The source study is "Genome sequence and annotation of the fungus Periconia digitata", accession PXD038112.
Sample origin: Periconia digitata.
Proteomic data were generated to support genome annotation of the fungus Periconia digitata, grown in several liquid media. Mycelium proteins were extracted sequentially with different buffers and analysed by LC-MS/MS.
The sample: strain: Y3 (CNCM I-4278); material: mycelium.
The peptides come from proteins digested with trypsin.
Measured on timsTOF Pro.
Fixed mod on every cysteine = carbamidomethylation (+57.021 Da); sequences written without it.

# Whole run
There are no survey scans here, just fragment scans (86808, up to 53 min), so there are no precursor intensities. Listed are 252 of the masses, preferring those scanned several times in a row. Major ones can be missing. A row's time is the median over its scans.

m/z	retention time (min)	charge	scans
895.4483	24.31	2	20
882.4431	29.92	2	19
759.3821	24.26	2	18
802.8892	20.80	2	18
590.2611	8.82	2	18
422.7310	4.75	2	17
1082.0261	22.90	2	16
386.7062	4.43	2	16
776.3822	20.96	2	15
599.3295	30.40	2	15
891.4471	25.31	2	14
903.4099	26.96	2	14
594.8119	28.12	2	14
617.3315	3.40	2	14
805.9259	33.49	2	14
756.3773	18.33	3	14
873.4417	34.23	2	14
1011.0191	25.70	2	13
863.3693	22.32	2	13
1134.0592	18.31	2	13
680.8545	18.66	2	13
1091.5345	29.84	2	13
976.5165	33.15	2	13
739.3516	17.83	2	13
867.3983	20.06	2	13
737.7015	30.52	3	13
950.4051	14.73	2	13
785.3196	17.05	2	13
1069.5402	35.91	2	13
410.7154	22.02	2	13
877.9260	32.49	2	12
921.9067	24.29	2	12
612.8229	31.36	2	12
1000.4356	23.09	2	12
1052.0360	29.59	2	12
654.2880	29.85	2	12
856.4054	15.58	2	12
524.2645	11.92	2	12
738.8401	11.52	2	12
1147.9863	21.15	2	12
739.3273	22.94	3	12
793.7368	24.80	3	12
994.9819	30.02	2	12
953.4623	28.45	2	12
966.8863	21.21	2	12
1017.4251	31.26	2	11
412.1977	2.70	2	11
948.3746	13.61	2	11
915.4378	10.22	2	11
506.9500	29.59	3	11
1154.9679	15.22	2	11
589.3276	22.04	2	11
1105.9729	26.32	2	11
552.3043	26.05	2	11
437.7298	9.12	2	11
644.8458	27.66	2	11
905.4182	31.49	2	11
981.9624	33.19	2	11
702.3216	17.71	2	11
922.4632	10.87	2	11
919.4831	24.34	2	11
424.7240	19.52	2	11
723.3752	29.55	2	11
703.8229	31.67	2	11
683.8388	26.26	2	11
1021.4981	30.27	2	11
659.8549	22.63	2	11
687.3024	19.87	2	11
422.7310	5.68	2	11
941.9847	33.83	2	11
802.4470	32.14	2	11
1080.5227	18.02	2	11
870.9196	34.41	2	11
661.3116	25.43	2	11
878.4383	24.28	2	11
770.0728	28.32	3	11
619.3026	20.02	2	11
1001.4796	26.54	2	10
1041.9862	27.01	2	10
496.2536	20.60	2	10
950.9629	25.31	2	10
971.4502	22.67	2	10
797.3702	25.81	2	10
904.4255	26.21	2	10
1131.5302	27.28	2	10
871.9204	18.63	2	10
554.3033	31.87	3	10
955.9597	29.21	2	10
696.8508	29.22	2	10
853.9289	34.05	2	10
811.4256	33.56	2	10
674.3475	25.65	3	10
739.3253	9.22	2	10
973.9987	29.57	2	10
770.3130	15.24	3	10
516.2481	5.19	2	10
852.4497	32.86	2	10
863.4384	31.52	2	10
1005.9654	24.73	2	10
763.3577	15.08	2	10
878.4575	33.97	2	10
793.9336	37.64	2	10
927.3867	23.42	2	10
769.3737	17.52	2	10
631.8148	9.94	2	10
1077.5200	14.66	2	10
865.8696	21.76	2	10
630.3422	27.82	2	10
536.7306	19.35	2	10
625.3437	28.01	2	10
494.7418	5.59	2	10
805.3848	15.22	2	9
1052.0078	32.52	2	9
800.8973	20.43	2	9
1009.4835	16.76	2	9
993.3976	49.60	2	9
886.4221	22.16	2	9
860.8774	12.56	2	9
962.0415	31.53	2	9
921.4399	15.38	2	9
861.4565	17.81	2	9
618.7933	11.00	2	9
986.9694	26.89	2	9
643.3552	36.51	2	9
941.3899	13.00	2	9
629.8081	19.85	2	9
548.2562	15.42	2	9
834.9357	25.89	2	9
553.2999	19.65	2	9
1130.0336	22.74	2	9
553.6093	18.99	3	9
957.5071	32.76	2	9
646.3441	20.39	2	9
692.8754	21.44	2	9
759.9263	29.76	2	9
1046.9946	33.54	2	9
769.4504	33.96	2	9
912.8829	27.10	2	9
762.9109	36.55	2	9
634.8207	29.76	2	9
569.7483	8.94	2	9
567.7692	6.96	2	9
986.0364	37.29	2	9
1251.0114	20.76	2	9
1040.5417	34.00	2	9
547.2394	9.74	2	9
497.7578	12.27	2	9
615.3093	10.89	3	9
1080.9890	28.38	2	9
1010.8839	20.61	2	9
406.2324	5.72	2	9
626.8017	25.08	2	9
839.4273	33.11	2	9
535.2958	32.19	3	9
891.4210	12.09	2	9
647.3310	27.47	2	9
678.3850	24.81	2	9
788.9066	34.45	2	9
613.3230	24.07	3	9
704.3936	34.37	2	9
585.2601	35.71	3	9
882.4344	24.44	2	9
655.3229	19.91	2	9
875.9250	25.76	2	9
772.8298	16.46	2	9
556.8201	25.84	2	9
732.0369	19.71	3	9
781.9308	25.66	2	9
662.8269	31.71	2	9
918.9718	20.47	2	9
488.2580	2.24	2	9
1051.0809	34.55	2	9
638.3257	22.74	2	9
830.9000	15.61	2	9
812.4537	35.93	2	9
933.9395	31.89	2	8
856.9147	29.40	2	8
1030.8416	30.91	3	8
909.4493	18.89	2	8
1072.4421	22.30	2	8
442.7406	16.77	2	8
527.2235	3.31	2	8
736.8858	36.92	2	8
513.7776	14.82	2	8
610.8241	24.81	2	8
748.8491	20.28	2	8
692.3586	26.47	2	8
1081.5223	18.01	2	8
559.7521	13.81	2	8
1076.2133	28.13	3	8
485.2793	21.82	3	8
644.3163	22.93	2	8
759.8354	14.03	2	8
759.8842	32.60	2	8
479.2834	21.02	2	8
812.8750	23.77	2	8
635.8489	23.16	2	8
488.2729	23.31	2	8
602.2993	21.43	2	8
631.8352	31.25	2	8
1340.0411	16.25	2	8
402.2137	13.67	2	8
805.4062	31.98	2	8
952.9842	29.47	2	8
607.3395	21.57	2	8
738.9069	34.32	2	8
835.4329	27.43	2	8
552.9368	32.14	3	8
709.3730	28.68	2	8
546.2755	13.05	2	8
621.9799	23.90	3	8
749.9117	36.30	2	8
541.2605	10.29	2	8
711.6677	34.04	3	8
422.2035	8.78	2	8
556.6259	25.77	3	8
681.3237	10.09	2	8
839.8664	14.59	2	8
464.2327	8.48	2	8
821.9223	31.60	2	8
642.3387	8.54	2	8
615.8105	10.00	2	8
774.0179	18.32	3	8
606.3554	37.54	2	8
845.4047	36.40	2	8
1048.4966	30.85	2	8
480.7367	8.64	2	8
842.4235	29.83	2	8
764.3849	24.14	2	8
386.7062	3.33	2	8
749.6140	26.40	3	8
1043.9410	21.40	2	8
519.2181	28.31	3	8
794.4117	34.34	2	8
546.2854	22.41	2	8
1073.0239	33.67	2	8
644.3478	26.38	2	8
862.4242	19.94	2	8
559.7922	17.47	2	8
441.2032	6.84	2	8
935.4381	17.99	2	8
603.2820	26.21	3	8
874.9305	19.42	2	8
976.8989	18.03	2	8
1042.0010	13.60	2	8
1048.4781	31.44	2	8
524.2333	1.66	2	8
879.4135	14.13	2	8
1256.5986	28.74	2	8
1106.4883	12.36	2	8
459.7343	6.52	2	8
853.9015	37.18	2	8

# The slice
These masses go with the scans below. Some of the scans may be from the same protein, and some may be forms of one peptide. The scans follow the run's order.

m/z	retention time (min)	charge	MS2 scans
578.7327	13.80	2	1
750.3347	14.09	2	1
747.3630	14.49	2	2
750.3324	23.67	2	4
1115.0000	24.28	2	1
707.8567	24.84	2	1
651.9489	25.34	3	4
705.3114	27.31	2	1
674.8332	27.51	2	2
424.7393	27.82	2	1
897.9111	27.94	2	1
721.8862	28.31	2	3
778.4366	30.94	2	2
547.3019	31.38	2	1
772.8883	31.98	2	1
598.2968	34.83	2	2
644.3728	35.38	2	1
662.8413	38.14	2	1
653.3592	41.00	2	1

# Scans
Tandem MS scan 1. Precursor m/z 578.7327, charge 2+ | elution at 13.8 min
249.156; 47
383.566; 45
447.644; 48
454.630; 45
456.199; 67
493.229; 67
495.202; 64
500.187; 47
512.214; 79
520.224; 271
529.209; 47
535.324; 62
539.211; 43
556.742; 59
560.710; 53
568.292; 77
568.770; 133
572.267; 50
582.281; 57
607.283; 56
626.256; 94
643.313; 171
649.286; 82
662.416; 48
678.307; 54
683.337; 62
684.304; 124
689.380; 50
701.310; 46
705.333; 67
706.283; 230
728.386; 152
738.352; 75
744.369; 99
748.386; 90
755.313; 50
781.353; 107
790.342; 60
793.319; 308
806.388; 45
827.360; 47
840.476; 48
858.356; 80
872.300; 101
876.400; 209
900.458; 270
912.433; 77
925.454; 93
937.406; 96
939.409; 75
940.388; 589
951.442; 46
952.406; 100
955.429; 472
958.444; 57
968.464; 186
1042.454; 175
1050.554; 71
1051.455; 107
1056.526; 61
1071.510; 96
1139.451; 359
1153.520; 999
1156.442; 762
Matched peaks: none
Suggested sequence: unassigned

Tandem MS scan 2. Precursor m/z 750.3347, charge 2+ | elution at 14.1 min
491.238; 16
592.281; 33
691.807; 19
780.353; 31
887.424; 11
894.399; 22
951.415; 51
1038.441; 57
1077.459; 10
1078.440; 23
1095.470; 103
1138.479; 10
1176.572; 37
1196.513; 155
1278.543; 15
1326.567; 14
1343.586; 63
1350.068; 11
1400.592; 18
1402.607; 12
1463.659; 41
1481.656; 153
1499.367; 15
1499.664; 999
Matched peaks: {"y4": 491.238, "y7 +GMT": 780.353, "y8 +N": 894.399, "y9 +G": 951.415, "y10 +S": 1038.441, "y11 +G": 1095.470, "y12 +T": 1196.513, "y13 +F": 1343.586, "y14 +G": 1400.592, "b12": 1138.479, "y11-H2O": 1077.459, "y11-NH3": 1078.440, "y13-NH3": 1326.567, "y14-H2O²⁺": 691.807, "p": 1499.664}
Suggested sequence: VGFTGSGNGMTESQK
Chance of being right: 0.99
From: Tudor domain-containing protein (PDIGIT_LOCUS3296, A0A9W4XFX8)

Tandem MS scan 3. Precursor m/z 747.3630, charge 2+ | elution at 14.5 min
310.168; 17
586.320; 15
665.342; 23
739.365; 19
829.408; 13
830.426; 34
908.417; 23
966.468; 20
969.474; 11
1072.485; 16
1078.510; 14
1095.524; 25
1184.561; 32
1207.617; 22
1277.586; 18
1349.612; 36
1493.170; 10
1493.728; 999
Matched peaks: {"y4": 586.320, "y6 +QD": 829.408, "y7 +H": 966.468, "y9 +LQ": 1207.617, "b7": 665.342, "b9 +QD": 908.417, "b11 +YL": 1184.561, "p": 1493.728}
Suggested sequence: GSAALQHQDYLYK
Chance of being right: 0.90
From: Zn(2)-C6 fungal-type domain-containing protein (PDIGIT_LOCUS8035, A0A9W4UFC4)

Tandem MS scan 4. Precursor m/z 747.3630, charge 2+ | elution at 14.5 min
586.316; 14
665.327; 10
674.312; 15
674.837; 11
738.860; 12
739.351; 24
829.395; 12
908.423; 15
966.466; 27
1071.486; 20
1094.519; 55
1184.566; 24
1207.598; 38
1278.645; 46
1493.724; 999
Same precursor as scan 3 and at about the same time. Recurring here: that scan's b7, b9, b11, y4, y6, y7 and y9.
Matched peaks: {"y4": 586.316, "y6 +QD": 829.395, "y7 +H": 966.466, "y8 +Q": 1094.519, "y9 +L": 1207.598, "y10 +A": 1278.645, "b7": 665.327, "b9 +QD": 908.423, "b10 +Y": 1071.486, "b11 +L": 1184.566, "b12²⁺ +Y": 674.312, "p-NH3²⁺": 738.860, "p": 1493.724}
Suggested sequence: GSAALQHQDYLYK
Chance of being right: 0.99
From: Zn(2)-C6 fungal-type domain-containing protein (PDIGIT_LOCUS8035, A0A9W4UFC4)

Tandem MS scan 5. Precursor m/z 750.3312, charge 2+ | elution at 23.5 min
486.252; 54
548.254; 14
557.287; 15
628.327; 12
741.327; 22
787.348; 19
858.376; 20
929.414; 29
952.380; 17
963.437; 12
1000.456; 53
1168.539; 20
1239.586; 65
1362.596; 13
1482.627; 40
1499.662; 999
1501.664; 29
Matched peaks: {"y7": 963.437, "y11": 1362.596, "b8": 952.380, "p-H2O²⁺": 741.327, "p": 1499.662}
Suggested sequence: HGQVDNWDLMER
Chance of being right: 0.90
From: Actin-related protein 3 (PDIGIT_LOCUS901, A0A9W4U498)

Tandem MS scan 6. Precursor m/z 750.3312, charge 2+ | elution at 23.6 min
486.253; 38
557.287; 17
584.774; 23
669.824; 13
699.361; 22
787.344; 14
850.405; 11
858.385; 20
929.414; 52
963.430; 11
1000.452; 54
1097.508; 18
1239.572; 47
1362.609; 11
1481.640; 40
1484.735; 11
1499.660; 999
Matched peaks: {"y7": 963.430, "y11": 1362.609, "p": 1499.660}
Suggested sequence: HGQVDNWDLMER
Chance of being right: 0.60
From: Actin-related protein 3 (PDIGIT_LOCUS901, A0A9W4U498), if the peptide is right

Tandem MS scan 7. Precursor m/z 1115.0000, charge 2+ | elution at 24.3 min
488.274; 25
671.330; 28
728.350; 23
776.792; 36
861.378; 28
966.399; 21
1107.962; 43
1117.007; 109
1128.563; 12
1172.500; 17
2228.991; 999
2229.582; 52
Matched peaks: {"y4": 488.274, "y7 +DEE": 861.378, "y10 +APV": 1128.563, "b12": 1172.500, "y6-H2O": 728.350}
Suggested sequence: ISPETDESNGAAPVDEEAELR
Chance of being right: 0.60
From: Zn(2)-C6 fungal-type domain-containing protein (PDIGIT_LOCUS8035, A0A9W4UFC4), if the peptide is right

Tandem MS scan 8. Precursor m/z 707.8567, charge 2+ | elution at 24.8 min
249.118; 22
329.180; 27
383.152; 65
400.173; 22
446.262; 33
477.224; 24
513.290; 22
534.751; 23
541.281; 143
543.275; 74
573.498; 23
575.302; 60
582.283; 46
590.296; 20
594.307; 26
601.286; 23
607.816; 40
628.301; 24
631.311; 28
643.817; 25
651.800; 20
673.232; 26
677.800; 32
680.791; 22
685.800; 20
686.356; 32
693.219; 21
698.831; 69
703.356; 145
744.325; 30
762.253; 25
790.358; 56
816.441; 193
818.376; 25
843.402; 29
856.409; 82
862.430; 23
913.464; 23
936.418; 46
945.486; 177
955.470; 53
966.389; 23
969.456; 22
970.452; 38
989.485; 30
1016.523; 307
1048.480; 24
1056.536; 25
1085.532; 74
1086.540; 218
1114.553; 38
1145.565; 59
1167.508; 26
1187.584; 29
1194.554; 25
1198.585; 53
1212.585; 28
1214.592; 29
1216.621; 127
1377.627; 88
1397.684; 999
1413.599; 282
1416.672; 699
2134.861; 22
Matched peaks: {"y6": 541.281, "y7 +S": 628.301, "y9 +ID": 856.409, "y10 +V": 955.470, "y11 +T": 1056.536, "y13 +TG": 1214.592, "y13²⁺": 607.816, "b10-H2O": 913.464}
Suggested sequence: SLTGTVIDSGAGVTH
Chance of being right: 0.60
From: Actin-related protein 3 (PDIGIT_LOCUS901, A0A9W4U498), if the peptide is right

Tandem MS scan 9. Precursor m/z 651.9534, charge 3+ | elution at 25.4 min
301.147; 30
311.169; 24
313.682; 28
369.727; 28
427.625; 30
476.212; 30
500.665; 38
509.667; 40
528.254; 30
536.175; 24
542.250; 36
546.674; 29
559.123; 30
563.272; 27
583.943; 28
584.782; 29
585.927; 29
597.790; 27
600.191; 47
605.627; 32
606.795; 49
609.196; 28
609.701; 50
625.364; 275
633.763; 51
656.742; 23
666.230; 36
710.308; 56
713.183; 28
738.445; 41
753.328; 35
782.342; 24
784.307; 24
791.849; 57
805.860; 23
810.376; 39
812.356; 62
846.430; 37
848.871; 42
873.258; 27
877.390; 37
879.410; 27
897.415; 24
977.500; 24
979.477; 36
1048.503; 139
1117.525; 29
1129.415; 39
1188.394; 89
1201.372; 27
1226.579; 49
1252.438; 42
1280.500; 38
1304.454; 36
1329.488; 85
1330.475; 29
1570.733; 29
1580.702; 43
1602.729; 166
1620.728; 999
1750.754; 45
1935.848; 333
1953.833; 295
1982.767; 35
Matched peaks: none
Suggested sequence: not identified

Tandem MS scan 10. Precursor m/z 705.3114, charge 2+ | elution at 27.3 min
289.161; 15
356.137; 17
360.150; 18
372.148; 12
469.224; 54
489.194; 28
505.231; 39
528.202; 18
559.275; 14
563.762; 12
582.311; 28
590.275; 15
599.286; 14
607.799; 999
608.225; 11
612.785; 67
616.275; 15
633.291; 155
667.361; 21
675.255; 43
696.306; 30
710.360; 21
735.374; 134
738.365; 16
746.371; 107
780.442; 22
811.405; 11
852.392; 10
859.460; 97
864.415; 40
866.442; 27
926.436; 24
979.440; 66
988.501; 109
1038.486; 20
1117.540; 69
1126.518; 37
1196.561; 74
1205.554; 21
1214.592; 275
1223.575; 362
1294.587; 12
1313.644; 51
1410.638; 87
Matched peaks: {"y6": 735.374, "y7 +E": 864.415, "y8 +D": 979.440, "y9 +F": 1126.518, "y9²⁺": 563.762, "y10 +P": 1223.575, "y11 +A": 1294.587, "b6": 675.255, "y10-H2O": 1205.554, "b5-H2O": 528.202, "p-H2O²⁺": 696.306, "internal-PFD": 360.150, "internal-PFDE": 489.194}
Suggested sequence: DAPFDEPTSFQR
Chance of being right: 0.99
From: Uncharacterized protein (PDIGIT_LOCUS2437, A0A9W4U526)

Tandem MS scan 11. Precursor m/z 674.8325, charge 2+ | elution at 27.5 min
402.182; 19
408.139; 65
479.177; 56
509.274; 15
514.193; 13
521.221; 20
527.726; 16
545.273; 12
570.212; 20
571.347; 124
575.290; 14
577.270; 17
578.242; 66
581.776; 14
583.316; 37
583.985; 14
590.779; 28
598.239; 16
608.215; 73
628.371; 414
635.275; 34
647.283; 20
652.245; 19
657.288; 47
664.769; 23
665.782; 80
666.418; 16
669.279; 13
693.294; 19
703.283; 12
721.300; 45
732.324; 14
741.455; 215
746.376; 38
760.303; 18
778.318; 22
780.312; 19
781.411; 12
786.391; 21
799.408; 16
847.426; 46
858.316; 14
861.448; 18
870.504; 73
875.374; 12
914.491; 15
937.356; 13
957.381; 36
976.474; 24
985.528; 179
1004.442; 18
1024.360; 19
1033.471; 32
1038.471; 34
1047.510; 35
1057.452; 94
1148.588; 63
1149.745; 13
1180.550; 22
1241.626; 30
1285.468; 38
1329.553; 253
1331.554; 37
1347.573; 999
Matched peaks: {"y5": 571.347, "y6 +G": 628.371, "y7 +I": 741.455, "y8 +E": 870.504, "y9 +D": 985.528, "y10 +Y": 1148.588, "b4": 479.177, "b5 +E": 608.215, "b6 +I": 721.300, "b7 +G": 778.318, "b8 +P": 875.374, "b6-H2O": 703.283, "b7-H2O": 760.303, "internal-EYD": 408.139, "internal-YDEI": 521.221}
Suggested sequence: AEYDEIGPSIVR
Chance of being right: 0.99
From: Actin-related protein 3 (PDIGIT_LOCUS901, A0A9W4U498)

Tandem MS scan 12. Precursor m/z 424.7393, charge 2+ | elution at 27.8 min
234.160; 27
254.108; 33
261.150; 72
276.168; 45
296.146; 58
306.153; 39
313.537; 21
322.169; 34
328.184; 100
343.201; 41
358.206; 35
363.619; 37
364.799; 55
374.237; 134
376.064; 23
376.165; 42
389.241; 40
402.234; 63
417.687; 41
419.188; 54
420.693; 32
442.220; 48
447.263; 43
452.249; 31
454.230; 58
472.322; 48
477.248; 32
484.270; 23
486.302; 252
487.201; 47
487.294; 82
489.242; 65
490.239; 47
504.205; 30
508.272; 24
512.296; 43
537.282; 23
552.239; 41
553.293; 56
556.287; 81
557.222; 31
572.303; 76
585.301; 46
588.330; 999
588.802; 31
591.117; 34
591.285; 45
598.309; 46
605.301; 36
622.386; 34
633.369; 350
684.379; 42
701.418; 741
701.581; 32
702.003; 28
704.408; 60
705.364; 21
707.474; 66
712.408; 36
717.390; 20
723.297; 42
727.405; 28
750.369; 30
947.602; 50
Matched peaks: {"y3 +LNK": 374.237, "y6 +LDV": 701.418, "b5": 588.330, "b6-H2O": 684.379, "internal-LDV": 328.184}
Suggested sequence: FLDVLNK
Chance of being right: 0.75
From: Zn(2)-C6 fungal-type domain-containing protein (PDIGIT_LOCUS8035, A0A9W4UFC4), if the peptide is right

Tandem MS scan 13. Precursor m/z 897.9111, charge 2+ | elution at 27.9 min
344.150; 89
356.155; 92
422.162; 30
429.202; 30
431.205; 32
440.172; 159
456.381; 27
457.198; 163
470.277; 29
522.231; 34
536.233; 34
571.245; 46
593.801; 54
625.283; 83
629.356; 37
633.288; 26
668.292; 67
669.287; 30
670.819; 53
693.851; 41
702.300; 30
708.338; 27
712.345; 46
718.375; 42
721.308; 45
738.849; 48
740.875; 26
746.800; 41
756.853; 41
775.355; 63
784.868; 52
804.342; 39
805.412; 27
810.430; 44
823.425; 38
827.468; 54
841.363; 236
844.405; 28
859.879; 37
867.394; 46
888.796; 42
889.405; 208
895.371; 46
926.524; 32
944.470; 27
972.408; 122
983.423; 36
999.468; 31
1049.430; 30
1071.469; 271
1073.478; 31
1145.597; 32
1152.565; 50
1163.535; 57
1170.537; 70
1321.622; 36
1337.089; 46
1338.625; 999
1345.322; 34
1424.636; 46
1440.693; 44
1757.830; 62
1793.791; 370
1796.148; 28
Matched peaks: {"y8": 841.363, "y9 +M": 972.408, "y10 +V": 1071.469, "y10²⁺": 536.233, "y11 +V": 1170.537, "y13 +PA": 1338.625, "b3 +[Acetyl]-ANQ": 356.155, "b4 +T": 457.198, "b6 +PA": 625.283, "b8 +VV": 823.425, "y15-H2O²⁺": 775.355, "b4-NH3": 440.172, "b8-H2O": 805.412, "p-NH3²⁺": 889.405}
Suggested sequence: [Acetyl]-ANQTPAVVMDNGTGYSK
Chance of being right: 0.90
From: Actin-related protein 3 (PDIGIT_LOCUS901, A0A9W4U498)

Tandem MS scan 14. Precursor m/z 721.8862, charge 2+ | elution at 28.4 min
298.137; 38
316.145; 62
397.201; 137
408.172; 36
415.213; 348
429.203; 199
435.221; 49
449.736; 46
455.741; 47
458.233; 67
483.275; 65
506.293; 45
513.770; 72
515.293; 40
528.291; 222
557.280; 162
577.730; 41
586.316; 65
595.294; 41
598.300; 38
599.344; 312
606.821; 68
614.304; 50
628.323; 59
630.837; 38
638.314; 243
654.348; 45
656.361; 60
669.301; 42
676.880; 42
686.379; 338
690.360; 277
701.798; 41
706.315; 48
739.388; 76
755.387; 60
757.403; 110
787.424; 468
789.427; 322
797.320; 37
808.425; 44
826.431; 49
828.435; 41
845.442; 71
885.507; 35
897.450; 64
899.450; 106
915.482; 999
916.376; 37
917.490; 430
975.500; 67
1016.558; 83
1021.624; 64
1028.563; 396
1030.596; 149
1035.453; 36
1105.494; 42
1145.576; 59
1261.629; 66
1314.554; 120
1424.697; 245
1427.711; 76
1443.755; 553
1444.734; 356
Matched peaks: {"y5": 599.344, "y6 +S": 686.379, "y7 +T": 787.424, "y8 +Q": 915.482, "y9 +I": 1028.563, "b3 +VDT": 316.145, "b4 +V": 415.213, "b5 +I": 528.291, "b6 +Q": 656.361, "b7 +T": 757.403, "y8-NH3²⁺": 449.736, "b3-H2O": 298.137, "b4-H2O": 397.201, "b7-H2O": 739.388, "b8-H2O": 826.431}
Suggested sequence: VDTVIQTSPIDVR
Chance of being right: 0.99
From: Actin-related protein 3 (PDIGIT_LOCUS901, A0A9W4U498)

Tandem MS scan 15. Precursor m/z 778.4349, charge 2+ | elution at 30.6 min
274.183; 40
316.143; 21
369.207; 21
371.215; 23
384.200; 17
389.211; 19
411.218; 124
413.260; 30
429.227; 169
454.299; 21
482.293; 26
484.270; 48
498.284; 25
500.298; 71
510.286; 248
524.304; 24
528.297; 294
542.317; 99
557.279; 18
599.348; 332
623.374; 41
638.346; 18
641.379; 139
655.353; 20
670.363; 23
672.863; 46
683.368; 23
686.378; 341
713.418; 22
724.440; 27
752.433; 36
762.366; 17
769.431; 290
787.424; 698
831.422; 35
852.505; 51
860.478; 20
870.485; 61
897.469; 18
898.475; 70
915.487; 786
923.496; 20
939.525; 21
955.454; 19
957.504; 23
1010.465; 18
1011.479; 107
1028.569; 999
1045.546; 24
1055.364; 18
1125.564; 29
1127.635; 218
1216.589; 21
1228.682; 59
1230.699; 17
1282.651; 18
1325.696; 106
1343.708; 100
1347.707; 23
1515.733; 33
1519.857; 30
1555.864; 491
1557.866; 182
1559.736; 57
Against scan 14, this peptide measures about 113.10 Da heavier. Recurring here: that scan's y5, y6, y7, y8 and y9. Moved by the same mass: that scan's b4 to 528.297 (b5 here), b5 to 641.379 (b6 here), b7 to 870.485 (b8 here).
Matched peaks: {"y2 +VR": 274.183, "y3 +D": 389.211, "y5 +PI": 599.348, "y6 +S": 686.378, "y7 +T": 787.424, "y8 +Q": 915.487, "y9 +I": 1028.569, "y10 +V": 1127.635, "y11 +T": 1228.682, "y12 +D": 1343.708, "b4": 429.227, "b5 +V": 528.297, "b6 +I": 641.379, "b7 +Q": 769.431, "b8 +T": 870.485, "b9 +S": 957.504, "y8-H2O": 897.469, "y12-H2O": 1325.696, "b4-H2O": 411.218, "b5-H2O": 510.286, "b6-H2O": 623.374, "p": 1555.864}
Suggested sequence: IVDTVIQTSPIDVR
Chance of being right: 0.99
From: Actin-related protein 3 (PDIGIT_LOCUS901, A0A9W4U498)

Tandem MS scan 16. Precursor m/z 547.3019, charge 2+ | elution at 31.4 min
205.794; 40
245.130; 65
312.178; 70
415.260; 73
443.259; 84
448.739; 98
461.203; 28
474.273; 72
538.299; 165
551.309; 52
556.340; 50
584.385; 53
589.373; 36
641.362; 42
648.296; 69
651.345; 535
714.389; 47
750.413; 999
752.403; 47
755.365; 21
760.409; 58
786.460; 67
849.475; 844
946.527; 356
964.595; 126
Matched peaks: {"y5": 651.345, "y6 +V": 750.413, "y7 +V": 849.475, "y8 +P": 946.527, "b2 +FP": 245.130, "b4 +VV": 443.259, "b5 +L": 556.340, "p-H2O²⁺": 538.299}
Suggested sequence: FPVVLEYAR
Chance of being right: 0.99
From: Thioredoxin-like fold domain-containing protein (PDIGIT_LOCUS10528, A0A9W4XTV3)

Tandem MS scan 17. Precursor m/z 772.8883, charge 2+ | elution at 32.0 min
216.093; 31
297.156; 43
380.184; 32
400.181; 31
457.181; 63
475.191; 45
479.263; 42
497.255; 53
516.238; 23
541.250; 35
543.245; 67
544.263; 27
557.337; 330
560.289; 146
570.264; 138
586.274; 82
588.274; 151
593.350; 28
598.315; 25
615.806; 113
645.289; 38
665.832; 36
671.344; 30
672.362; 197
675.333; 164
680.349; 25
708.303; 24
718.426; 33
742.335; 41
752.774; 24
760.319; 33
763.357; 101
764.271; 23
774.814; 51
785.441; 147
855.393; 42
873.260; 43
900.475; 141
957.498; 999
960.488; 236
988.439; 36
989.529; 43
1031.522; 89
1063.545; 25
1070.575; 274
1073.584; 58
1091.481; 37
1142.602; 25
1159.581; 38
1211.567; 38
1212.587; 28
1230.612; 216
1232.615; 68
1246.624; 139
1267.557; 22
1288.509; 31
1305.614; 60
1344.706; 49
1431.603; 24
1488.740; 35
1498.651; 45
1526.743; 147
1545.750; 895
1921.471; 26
Matched peaks: {"y5": 557.337, "y6 +D": 672.362, "y7 +I": 785.441, "y8 +D": 900.475, "y9 +G": 957.498, "y9²⁺": 479.263, "y10 +I": 1070.575, "y11 +C": 1230.612, "y11²⁺": 615.806, "b3 +GGT": 216.093, "b5 +VC": 475.191, "b6 +I": 588.274, "b7 +G": 645.289, "b8 +D": 760.319, "b10 +ID": 988.439, "y11-H2O": 1212.587, "b4-H2O": 297.156, "b5-H2O": 457.181, "b6-H2O": 570.264, "b9-H2O": 855.393}
Suggested sequence: GGTVCIGDIDPTALR
Chance of being right: 0.99
From: Uncharacterized protein (PDIGIT_LOCUS2437, A0A9W4U526)
Likely interfering peptide: DAISQAWVDGQSLR [z=2] - b6 586.274, y6 675.333, y8 960.488, y9 1031.522, y10 1159.581

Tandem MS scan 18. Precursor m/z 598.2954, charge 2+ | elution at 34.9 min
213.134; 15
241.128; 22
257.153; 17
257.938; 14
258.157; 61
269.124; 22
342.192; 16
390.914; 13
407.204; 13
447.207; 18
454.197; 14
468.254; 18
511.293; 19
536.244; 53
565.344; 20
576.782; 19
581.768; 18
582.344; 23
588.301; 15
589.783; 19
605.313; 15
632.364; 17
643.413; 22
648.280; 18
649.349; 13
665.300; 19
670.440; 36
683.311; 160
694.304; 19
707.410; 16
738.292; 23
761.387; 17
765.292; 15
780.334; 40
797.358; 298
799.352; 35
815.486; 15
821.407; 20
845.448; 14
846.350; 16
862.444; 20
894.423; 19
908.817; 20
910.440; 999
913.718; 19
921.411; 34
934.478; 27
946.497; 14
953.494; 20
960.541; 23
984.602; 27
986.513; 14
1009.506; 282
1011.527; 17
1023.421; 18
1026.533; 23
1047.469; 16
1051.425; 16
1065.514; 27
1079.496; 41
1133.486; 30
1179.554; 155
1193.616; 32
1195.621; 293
Matched peaks: {"y3 +TMR": 407.204, "y4 +E": 536.244, "y5 +F": 683.311, "y6 +N": 797.358, "y7 +L": 910.440, "y8 +V": 1009.506, "y5-H2O": 665.300, "y6-NH3": 780.334, "y7-NH3²⁺": 447.207, "a2": 258.157, "p-NH3²⁺": 589.783}
Suggested sequence: WVLNFETMR
Chance of being right: 0.99
From: Thioredoxin-like fold domain-containing protein (PDIGIT_LOCUS10528, A0A9W4XTV3)

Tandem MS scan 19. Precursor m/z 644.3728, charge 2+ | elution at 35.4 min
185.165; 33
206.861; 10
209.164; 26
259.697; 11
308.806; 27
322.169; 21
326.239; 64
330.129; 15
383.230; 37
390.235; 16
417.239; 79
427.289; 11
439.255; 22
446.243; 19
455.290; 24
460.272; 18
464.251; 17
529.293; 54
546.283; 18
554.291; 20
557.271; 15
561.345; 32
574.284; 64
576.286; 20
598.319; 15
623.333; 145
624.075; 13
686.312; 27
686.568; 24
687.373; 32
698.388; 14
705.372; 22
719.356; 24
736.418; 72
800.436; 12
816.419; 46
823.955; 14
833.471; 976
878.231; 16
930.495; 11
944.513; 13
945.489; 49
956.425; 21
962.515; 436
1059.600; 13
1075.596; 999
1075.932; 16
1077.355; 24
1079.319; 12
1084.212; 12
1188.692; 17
Matched peaks: {"y4": 460.272, "y5 +Y": 623.333, "y6 +L": 736.418, "y7 +P": 833.471, "y7²⁺": 417.239, "y8 +E": 962.515, "y9 +L": 1075.596, "y10 +I": 1188.692, "b3 +VIL": 326.239, "b4 +E": 455.290, "y8-H2O": 944.513, "y8-NH3": 945.489, "y9-H2O²⁺": 529.293, "a2": 185.165, "a4": 427.289, "internal-PLYAE": 574.284}
Suggested sequence: VILEPLYAELK
Chance of being right: 0.99
From: Tudor domain-containing protein (PDIGIT_LOCUS3296, A0A9W4XFX8)

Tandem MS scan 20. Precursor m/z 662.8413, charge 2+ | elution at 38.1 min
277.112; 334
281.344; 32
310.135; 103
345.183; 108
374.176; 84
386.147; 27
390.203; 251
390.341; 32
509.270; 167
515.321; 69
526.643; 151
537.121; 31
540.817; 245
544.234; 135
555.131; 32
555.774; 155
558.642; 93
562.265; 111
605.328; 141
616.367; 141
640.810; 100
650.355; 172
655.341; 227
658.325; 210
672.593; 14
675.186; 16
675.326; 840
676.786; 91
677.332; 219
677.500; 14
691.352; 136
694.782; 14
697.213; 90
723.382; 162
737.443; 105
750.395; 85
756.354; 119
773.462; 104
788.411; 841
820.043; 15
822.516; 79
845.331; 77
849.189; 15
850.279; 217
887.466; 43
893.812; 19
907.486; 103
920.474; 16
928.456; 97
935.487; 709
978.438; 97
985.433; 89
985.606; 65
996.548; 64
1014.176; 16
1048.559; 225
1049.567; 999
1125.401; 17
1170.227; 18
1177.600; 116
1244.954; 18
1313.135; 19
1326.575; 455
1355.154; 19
Matched peaks: {"y6": 675.326, "y7 +L": 788.411, "y9 +LF": 1048.559, "y10 +E": 1177.600, "b3 +FEL": 390.203, "b5 +FL": 650.355, "b8 +LGD": 935.487, "y5-H2O": 544.234, "a8": 907.486}
Suggested sequence: FELFLLGDNEK
Chance of being right: 0.99
From: DNA-directed RNA polymerase RBP11-like dimerisation domain-containing protein (PDIGIT_LOCUS14830, A0A9W4XUY5)

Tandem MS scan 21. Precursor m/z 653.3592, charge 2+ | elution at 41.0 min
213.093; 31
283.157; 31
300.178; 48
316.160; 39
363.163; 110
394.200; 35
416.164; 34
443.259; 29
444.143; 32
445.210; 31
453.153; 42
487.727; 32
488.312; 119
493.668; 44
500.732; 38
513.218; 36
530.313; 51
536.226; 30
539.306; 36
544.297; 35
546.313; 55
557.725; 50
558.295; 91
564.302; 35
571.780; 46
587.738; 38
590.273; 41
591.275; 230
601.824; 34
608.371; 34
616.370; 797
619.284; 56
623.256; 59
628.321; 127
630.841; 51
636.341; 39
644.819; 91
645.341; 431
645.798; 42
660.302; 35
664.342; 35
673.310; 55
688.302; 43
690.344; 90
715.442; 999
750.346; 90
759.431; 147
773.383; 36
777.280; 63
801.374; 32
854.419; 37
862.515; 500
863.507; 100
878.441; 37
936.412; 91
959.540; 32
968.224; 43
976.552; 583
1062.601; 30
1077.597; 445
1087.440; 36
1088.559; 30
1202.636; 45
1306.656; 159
Matched peaks: {"y4": 488.312, "y5 +Q": 616.370, "y6 +V": 715.442, "y7 +F": 862.515, "y8 +N": 976.552, "y9 +T": 1077.597, "y9²⁺": 539.306, "b5": 591.275, "b6 +V": 690.344, "y5-NH3²⁺": 300.178, "y8-NH3": 959.540, "b6-NH3": 673.310, "b7-NH3": 801.374, "internal-TNF": 363.163}
Suggested sequence: DITNFVQSLLR
Chance of being right: 0.99
From: Actin-related protein 3 (PDIGIT_LOCUS901, A0A9W4U498)

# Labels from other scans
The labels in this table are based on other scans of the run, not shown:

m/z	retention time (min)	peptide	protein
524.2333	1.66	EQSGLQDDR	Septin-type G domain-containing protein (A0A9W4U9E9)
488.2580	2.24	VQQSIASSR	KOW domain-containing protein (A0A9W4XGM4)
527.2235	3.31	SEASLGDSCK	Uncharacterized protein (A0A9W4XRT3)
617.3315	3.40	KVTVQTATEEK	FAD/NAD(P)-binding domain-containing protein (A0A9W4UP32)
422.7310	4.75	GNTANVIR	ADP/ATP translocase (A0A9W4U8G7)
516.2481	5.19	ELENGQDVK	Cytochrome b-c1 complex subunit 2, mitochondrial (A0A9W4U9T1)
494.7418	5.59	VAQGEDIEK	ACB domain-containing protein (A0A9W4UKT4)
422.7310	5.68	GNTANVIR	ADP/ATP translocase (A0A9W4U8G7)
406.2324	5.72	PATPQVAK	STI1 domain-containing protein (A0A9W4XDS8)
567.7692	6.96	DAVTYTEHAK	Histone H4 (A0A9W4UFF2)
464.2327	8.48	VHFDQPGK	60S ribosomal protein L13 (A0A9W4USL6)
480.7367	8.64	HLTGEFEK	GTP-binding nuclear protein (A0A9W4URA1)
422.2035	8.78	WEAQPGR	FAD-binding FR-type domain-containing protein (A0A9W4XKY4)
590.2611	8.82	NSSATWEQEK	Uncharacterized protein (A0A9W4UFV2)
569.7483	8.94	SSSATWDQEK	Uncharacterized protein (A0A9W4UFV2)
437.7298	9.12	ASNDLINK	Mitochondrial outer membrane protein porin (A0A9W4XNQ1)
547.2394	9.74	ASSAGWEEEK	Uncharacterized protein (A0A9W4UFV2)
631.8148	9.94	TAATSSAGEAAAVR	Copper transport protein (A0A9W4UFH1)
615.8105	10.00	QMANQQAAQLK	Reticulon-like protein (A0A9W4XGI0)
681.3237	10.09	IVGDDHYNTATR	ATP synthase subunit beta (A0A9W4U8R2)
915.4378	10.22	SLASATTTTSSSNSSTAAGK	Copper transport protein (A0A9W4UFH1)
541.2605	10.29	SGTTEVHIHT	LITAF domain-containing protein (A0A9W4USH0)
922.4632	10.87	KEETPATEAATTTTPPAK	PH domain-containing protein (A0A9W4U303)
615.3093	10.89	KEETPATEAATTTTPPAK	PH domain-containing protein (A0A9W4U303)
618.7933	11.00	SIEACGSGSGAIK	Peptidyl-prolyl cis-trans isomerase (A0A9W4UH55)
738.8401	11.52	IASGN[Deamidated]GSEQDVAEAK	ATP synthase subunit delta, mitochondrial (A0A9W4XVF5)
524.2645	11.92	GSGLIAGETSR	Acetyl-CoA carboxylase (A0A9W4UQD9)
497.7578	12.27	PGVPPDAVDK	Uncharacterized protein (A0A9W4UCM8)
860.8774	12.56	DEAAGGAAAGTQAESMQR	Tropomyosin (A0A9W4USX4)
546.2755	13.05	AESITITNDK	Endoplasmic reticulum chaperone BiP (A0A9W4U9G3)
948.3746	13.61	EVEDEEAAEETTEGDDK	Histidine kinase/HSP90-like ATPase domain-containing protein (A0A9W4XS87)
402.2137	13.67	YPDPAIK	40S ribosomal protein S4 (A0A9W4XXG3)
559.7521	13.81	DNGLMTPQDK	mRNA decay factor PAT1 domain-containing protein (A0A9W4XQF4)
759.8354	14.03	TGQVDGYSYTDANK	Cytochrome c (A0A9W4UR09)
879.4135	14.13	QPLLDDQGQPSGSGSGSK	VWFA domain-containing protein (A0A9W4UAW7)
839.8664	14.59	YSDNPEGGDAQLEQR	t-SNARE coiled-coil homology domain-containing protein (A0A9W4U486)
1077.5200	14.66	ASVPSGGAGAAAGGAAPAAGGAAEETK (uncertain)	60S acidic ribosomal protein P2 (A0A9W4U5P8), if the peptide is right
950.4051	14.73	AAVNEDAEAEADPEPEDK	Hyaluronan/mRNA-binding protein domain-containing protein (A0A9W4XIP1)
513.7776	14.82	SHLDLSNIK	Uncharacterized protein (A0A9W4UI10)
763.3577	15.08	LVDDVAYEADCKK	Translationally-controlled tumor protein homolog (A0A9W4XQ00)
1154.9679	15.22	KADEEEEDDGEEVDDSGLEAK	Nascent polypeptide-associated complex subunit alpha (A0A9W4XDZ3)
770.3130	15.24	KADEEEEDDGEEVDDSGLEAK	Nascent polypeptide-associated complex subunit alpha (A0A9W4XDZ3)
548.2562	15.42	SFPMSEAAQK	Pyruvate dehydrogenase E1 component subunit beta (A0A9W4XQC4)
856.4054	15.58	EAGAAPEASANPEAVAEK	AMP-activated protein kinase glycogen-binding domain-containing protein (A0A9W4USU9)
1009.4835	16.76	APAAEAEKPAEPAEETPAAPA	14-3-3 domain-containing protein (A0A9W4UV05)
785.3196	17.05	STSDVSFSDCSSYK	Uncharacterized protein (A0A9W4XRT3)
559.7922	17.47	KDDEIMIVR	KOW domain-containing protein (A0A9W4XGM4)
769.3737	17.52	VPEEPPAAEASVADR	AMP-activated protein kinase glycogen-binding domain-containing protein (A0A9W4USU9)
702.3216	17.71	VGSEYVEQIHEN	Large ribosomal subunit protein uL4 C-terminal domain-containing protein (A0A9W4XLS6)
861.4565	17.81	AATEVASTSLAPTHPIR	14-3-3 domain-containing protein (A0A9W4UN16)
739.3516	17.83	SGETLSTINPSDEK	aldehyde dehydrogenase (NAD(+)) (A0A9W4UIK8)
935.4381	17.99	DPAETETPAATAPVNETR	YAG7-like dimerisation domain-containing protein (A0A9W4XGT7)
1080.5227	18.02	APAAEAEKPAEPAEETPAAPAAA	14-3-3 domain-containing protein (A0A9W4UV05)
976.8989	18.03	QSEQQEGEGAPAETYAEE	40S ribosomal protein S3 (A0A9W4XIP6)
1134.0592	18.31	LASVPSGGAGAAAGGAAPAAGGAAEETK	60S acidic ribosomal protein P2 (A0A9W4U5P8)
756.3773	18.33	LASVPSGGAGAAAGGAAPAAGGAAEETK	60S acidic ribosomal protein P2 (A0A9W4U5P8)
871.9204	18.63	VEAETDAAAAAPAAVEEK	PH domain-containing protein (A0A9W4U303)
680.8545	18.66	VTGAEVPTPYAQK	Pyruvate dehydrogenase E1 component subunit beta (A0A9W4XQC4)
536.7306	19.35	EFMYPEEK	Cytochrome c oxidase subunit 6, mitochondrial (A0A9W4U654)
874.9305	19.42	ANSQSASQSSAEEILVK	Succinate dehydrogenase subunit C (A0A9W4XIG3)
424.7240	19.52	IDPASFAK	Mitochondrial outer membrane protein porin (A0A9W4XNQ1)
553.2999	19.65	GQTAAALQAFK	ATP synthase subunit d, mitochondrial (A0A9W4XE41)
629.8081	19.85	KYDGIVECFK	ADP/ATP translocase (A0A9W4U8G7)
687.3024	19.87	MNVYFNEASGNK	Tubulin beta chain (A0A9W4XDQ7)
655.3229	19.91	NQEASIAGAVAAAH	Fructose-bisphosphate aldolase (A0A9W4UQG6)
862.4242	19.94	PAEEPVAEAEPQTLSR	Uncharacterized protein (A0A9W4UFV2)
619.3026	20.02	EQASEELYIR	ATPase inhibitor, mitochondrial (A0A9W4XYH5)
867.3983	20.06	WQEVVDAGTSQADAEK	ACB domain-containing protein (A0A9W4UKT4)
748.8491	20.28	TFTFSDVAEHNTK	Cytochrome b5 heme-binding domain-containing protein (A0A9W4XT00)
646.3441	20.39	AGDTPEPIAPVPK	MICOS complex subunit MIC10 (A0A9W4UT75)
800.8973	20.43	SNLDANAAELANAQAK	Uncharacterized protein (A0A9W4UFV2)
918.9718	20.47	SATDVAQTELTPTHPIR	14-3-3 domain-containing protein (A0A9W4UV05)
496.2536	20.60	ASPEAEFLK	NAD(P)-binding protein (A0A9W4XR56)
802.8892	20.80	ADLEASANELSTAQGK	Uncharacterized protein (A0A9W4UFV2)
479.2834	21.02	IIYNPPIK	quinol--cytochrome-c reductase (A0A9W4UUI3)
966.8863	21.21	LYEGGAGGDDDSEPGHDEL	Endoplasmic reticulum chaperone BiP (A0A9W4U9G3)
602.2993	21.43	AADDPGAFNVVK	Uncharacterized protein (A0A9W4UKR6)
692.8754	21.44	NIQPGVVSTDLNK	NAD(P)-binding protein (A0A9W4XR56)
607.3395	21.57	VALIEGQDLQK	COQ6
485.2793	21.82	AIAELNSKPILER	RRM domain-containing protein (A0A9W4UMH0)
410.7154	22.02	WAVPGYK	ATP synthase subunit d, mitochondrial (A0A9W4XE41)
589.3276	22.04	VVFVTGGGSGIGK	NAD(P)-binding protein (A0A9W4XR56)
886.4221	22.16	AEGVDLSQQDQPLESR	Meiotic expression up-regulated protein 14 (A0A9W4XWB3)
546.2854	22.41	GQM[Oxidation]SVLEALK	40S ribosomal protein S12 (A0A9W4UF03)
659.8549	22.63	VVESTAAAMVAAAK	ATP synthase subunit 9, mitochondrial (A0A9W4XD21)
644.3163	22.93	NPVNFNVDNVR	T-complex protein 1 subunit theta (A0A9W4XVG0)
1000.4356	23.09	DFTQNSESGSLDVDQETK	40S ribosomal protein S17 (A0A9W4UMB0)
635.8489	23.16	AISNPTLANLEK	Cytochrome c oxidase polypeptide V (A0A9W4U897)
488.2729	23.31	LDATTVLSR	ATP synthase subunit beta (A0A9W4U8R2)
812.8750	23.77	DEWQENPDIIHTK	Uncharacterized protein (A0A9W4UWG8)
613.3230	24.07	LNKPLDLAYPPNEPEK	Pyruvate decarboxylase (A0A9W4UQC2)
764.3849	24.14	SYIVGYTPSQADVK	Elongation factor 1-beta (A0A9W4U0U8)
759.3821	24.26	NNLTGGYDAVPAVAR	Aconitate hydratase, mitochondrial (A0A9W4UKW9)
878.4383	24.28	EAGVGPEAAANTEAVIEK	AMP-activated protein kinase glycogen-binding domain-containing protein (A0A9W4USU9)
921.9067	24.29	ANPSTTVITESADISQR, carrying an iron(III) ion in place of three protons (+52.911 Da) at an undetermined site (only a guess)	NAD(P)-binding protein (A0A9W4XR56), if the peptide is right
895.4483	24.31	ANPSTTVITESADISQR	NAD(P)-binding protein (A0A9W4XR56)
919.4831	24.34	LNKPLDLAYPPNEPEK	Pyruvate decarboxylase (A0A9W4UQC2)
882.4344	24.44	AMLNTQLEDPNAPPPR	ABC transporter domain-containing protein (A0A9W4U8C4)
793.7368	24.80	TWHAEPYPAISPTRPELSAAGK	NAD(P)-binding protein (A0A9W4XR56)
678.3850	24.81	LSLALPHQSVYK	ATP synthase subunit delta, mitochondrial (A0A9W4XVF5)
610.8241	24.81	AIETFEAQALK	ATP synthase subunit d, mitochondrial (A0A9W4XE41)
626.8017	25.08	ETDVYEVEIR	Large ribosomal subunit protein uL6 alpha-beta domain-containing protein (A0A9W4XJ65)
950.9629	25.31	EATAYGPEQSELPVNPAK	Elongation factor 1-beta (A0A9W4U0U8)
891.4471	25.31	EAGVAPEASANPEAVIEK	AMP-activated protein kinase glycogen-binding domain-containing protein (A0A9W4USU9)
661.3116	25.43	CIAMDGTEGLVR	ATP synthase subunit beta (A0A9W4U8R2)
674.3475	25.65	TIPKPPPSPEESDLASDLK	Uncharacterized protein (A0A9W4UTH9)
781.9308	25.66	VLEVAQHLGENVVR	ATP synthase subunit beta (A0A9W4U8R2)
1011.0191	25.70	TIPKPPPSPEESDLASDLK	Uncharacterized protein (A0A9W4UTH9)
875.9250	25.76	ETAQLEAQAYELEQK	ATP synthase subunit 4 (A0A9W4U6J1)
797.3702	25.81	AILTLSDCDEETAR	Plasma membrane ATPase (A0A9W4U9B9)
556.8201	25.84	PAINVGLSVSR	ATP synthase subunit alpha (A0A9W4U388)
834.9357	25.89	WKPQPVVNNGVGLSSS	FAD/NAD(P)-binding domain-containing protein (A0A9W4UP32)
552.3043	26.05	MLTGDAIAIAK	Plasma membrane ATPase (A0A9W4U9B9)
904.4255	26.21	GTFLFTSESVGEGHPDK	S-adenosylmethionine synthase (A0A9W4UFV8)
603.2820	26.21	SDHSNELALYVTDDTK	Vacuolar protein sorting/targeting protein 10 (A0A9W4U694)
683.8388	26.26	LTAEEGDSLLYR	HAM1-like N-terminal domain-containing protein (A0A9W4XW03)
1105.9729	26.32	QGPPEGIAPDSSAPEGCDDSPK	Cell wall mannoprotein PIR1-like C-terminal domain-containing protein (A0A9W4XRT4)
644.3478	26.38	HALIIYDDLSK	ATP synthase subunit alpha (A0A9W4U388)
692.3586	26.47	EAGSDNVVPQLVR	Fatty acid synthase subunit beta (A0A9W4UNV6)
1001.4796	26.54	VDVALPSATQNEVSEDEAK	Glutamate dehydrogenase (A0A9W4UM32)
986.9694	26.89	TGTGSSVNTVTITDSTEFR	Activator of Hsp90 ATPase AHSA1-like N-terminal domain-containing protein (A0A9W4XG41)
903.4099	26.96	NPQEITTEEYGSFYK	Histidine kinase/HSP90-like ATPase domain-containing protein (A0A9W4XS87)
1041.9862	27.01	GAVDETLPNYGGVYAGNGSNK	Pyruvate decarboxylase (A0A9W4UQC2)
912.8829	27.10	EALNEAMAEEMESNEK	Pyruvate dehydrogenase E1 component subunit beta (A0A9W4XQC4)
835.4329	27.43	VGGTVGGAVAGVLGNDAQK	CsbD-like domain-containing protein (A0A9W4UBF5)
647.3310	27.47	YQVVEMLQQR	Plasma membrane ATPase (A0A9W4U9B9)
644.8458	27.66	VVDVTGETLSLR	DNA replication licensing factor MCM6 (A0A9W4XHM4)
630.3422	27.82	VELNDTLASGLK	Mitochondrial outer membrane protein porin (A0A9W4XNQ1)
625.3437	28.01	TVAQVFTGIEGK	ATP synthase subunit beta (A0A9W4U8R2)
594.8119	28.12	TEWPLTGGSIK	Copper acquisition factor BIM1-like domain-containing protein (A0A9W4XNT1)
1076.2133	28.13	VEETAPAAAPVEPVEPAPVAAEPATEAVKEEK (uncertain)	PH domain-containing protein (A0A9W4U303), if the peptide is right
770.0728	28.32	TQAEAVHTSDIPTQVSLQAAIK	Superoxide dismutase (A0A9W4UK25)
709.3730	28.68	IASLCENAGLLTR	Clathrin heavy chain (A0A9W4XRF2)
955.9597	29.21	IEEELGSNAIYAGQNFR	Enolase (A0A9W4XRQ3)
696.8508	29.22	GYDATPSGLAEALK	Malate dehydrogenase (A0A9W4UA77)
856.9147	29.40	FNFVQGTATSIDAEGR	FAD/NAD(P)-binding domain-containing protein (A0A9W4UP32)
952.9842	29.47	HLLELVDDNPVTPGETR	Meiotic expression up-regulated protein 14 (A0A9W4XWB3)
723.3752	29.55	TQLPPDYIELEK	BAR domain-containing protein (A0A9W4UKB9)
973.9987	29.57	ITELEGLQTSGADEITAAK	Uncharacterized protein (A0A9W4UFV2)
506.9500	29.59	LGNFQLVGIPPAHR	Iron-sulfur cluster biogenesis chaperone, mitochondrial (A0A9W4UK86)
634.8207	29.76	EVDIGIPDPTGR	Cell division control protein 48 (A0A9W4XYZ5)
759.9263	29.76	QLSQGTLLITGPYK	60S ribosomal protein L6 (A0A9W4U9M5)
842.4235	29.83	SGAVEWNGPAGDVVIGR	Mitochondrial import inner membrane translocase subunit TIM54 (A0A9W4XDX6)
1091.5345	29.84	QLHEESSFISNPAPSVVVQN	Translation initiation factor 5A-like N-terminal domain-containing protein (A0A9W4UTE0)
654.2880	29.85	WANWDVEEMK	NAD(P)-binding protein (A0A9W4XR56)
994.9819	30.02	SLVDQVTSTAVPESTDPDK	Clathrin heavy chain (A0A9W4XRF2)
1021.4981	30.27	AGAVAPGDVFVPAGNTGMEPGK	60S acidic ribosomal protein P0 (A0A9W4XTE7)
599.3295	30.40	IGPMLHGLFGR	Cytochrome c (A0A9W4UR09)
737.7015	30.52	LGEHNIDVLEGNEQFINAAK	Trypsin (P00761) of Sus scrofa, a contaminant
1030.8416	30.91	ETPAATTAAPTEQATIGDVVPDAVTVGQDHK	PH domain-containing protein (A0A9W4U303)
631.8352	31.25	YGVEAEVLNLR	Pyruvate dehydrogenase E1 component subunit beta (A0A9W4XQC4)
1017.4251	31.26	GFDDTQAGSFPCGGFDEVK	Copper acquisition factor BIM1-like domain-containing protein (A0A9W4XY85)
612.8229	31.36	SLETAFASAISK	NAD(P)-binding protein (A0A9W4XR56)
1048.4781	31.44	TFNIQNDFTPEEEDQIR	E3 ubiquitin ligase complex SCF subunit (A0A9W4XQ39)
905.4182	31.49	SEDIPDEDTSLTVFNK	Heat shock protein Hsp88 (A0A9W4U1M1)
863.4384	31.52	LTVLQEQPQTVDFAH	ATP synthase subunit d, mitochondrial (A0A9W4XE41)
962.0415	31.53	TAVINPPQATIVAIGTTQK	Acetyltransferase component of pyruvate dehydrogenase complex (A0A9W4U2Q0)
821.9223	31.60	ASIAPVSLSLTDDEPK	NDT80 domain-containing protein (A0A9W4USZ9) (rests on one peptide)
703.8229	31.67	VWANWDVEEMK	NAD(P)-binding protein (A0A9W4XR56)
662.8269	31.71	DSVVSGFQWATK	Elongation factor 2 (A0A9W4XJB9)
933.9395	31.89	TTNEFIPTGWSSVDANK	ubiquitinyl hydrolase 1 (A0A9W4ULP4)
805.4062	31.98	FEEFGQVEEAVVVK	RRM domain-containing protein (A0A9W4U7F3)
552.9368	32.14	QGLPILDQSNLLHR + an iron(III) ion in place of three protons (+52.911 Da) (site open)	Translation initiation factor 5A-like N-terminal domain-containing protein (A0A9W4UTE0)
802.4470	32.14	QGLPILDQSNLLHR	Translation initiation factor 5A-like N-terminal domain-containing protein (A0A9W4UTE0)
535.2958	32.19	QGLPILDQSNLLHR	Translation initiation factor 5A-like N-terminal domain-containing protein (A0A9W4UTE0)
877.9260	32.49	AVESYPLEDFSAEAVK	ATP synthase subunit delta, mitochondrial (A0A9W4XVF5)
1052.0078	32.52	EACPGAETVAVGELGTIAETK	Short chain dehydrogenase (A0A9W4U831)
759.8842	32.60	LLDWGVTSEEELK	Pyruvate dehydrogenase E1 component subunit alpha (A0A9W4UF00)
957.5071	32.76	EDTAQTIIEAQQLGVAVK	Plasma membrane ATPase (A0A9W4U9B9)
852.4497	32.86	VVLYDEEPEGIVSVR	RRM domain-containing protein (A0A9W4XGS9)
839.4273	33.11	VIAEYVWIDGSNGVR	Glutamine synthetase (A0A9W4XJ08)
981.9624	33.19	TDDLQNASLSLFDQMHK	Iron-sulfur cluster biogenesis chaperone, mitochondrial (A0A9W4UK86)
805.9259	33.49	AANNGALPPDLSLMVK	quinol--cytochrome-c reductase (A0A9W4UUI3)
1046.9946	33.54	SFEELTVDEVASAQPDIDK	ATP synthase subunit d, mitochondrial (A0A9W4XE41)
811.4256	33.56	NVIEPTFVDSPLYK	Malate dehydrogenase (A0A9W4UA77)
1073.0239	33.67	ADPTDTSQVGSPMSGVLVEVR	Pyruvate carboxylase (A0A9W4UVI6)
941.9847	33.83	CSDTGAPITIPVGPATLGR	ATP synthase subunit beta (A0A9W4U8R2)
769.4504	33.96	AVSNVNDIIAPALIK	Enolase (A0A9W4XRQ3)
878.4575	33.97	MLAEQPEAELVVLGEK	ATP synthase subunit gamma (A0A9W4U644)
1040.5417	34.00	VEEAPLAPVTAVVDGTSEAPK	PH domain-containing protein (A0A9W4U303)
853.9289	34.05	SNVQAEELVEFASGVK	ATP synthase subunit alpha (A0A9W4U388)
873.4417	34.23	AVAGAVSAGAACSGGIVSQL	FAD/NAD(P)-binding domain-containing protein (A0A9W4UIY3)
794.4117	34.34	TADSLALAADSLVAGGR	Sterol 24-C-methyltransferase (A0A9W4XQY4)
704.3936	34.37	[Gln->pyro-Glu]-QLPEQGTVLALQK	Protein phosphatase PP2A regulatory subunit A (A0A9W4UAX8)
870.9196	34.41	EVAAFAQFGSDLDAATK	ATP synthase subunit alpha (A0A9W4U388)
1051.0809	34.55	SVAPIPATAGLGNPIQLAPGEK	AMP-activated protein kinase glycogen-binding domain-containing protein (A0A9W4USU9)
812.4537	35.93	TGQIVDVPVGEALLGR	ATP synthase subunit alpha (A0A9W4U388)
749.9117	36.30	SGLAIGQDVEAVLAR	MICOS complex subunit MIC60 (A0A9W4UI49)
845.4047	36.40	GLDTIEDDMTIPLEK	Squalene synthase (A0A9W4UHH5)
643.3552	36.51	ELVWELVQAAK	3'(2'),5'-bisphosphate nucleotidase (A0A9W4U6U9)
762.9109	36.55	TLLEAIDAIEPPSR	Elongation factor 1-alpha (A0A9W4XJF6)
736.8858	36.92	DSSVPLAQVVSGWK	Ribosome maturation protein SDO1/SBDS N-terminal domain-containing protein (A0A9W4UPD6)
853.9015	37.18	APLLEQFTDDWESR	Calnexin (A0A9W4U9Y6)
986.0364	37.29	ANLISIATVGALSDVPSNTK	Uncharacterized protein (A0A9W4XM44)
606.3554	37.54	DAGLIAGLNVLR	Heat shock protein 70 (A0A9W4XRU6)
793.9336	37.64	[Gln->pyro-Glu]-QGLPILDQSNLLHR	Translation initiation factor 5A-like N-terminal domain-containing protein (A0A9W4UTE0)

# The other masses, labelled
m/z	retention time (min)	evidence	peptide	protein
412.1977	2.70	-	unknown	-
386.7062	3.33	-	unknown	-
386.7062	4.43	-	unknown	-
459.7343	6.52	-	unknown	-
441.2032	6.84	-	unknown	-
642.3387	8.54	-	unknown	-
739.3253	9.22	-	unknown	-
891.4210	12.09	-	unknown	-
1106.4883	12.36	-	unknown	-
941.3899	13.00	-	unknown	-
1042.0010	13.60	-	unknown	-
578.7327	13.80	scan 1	unknown	-
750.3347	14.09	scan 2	VGFTGSGNGMTESQK	Tudor domain-containing protein (A0A9W4XFX8)
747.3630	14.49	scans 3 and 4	GSAALQHQDYLYK	Zn(2)-C6 fungal-type domain-containing protein (A0A9W4UFC4)
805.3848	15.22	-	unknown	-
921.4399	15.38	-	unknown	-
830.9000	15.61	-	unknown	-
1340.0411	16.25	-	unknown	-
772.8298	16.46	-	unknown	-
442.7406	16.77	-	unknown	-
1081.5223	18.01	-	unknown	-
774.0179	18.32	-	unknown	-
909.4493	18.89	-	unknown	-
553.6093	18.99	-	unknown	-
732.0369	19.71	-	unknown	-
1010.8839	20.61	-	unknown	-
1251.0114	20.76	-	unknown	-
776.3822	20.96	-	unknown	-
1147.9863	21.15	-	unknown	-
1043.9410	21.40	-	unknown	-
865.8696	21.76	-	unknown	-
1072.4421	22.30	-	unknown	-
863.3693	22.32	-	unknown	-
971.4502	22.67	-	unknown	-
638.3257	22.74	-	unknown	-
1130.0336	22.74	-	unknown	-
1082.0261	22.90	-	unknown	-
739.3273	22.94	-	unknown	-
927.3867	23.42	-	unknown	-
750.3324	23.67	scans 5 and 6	HGQVDNWDLMER	Actin-related protein 3 (A0A9W4U498)
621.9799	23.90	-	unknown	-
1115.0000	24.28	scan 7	ISPETDESNGAAPVDEEAELR (uncertain)	Zn(2)-C6 fungal-type domain-containing protein (A0A9W4UFC4), if the peptide is right
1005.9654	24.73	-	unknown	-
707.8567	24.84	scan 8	SLTGTVIDSGAGVTH (uncertain)	Actin-related protein 3 (A0A9W4U498), if the peptide is right
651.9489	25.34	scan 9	unknown	-
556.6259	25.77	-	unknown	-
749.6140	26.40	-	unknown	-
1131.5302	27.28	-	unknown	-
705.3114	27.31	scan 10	DAPFDEPTSFQR	Uncharacterized protein (A0A9W4U526)
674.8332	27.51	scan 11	AEYDEIGPSIVR	Actin-related protein 3 (A0A9W4U498)
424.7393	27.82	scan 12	FLDVLNK (uncertain)	Zn(2)-C6 fungal-type domain-containing protein (A0A9W4UFC4), if the peptide is right
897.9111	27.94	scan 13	[Acetyl]-ANQTPAVVMDNGTGYSK	Actin-related protein 3 (A0A9W4U498)
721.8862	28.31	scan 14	VDTVIQTSPIDVR	Actin-related protein 3 (A0A9W4U498)
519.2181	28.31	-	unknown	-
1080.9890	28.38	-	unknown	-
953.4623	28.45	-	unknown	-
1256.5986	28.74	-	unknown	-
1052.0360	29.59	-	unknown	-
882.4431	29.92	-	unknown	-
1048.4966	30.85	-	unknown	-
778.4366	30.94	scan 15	IVDTVIQTSPIDVR	Actin-related protein 3 (A0A9W4U498)
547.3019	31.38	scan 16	FPVVLEYAR	Thioredoxin-like fold domain-containing protein (A0A9W4XTV3)
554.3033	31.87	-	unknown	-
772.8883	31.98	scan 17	GGTVCIGDIDPTALR	Uncharacterized protein (A0A9W4U526)
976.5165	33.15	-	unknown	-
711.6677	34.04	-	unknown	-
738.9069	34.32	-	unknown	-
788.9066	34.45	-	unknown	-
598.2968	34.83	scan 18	WVLNFETMR	Thioredoxin-like fold domain-containing protein (A0A9W4XTV3)
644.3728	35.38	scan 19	VILEPLYAELK	Tudor domain-containing protein (A0A9W4XFX8)
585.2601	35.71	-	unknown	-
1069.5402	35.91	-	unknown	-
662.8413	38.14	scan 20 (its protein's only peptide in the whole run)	FELFLLGDNEK	DNA-directed RNA polymerase RBP11-like dimerisation domain-containing protein (A0A9W4XUY5) (rests on one peptide)
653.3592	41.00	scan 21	DITNFVQSLLR	Actin-related protein 3 (A0A9W4U498)
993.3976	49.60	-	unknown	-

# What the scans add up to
- Scans 2 and 19: 2 peptides of Tudor domain-containing protein (PDIGIT_LOCUS3296, A0A9W4XFX8). These scans cover residues 66-76 and 269-283 of its 325 residues.
- Scans 5, 11, 13, 14, 15 and 21: 6 peptides of Actin-related protein 3 (PDIGIT_LOCUS901, A0A9W4U498). These scans cover residues 2-18, 105-116, 224-234, 320-333 and 418-429 of its 440 residues. Scans 6 and 8 may belong here too.
- Scans 10 and 17: 2 peptides of Uncharacterized protein (PDIGIT_LOCUS2437, A0A9W4U526). These scans cover residues 29-43 and 206-217 of its 251 residues.
- Scans 16 and 18: 2 peptides of Thioredoxin-like fold domain-containing protein (PDIGIT_LOCUS10528, A0A9W4XTV3). These scans cover residues 122-130 and 237-245 of its 364 residues.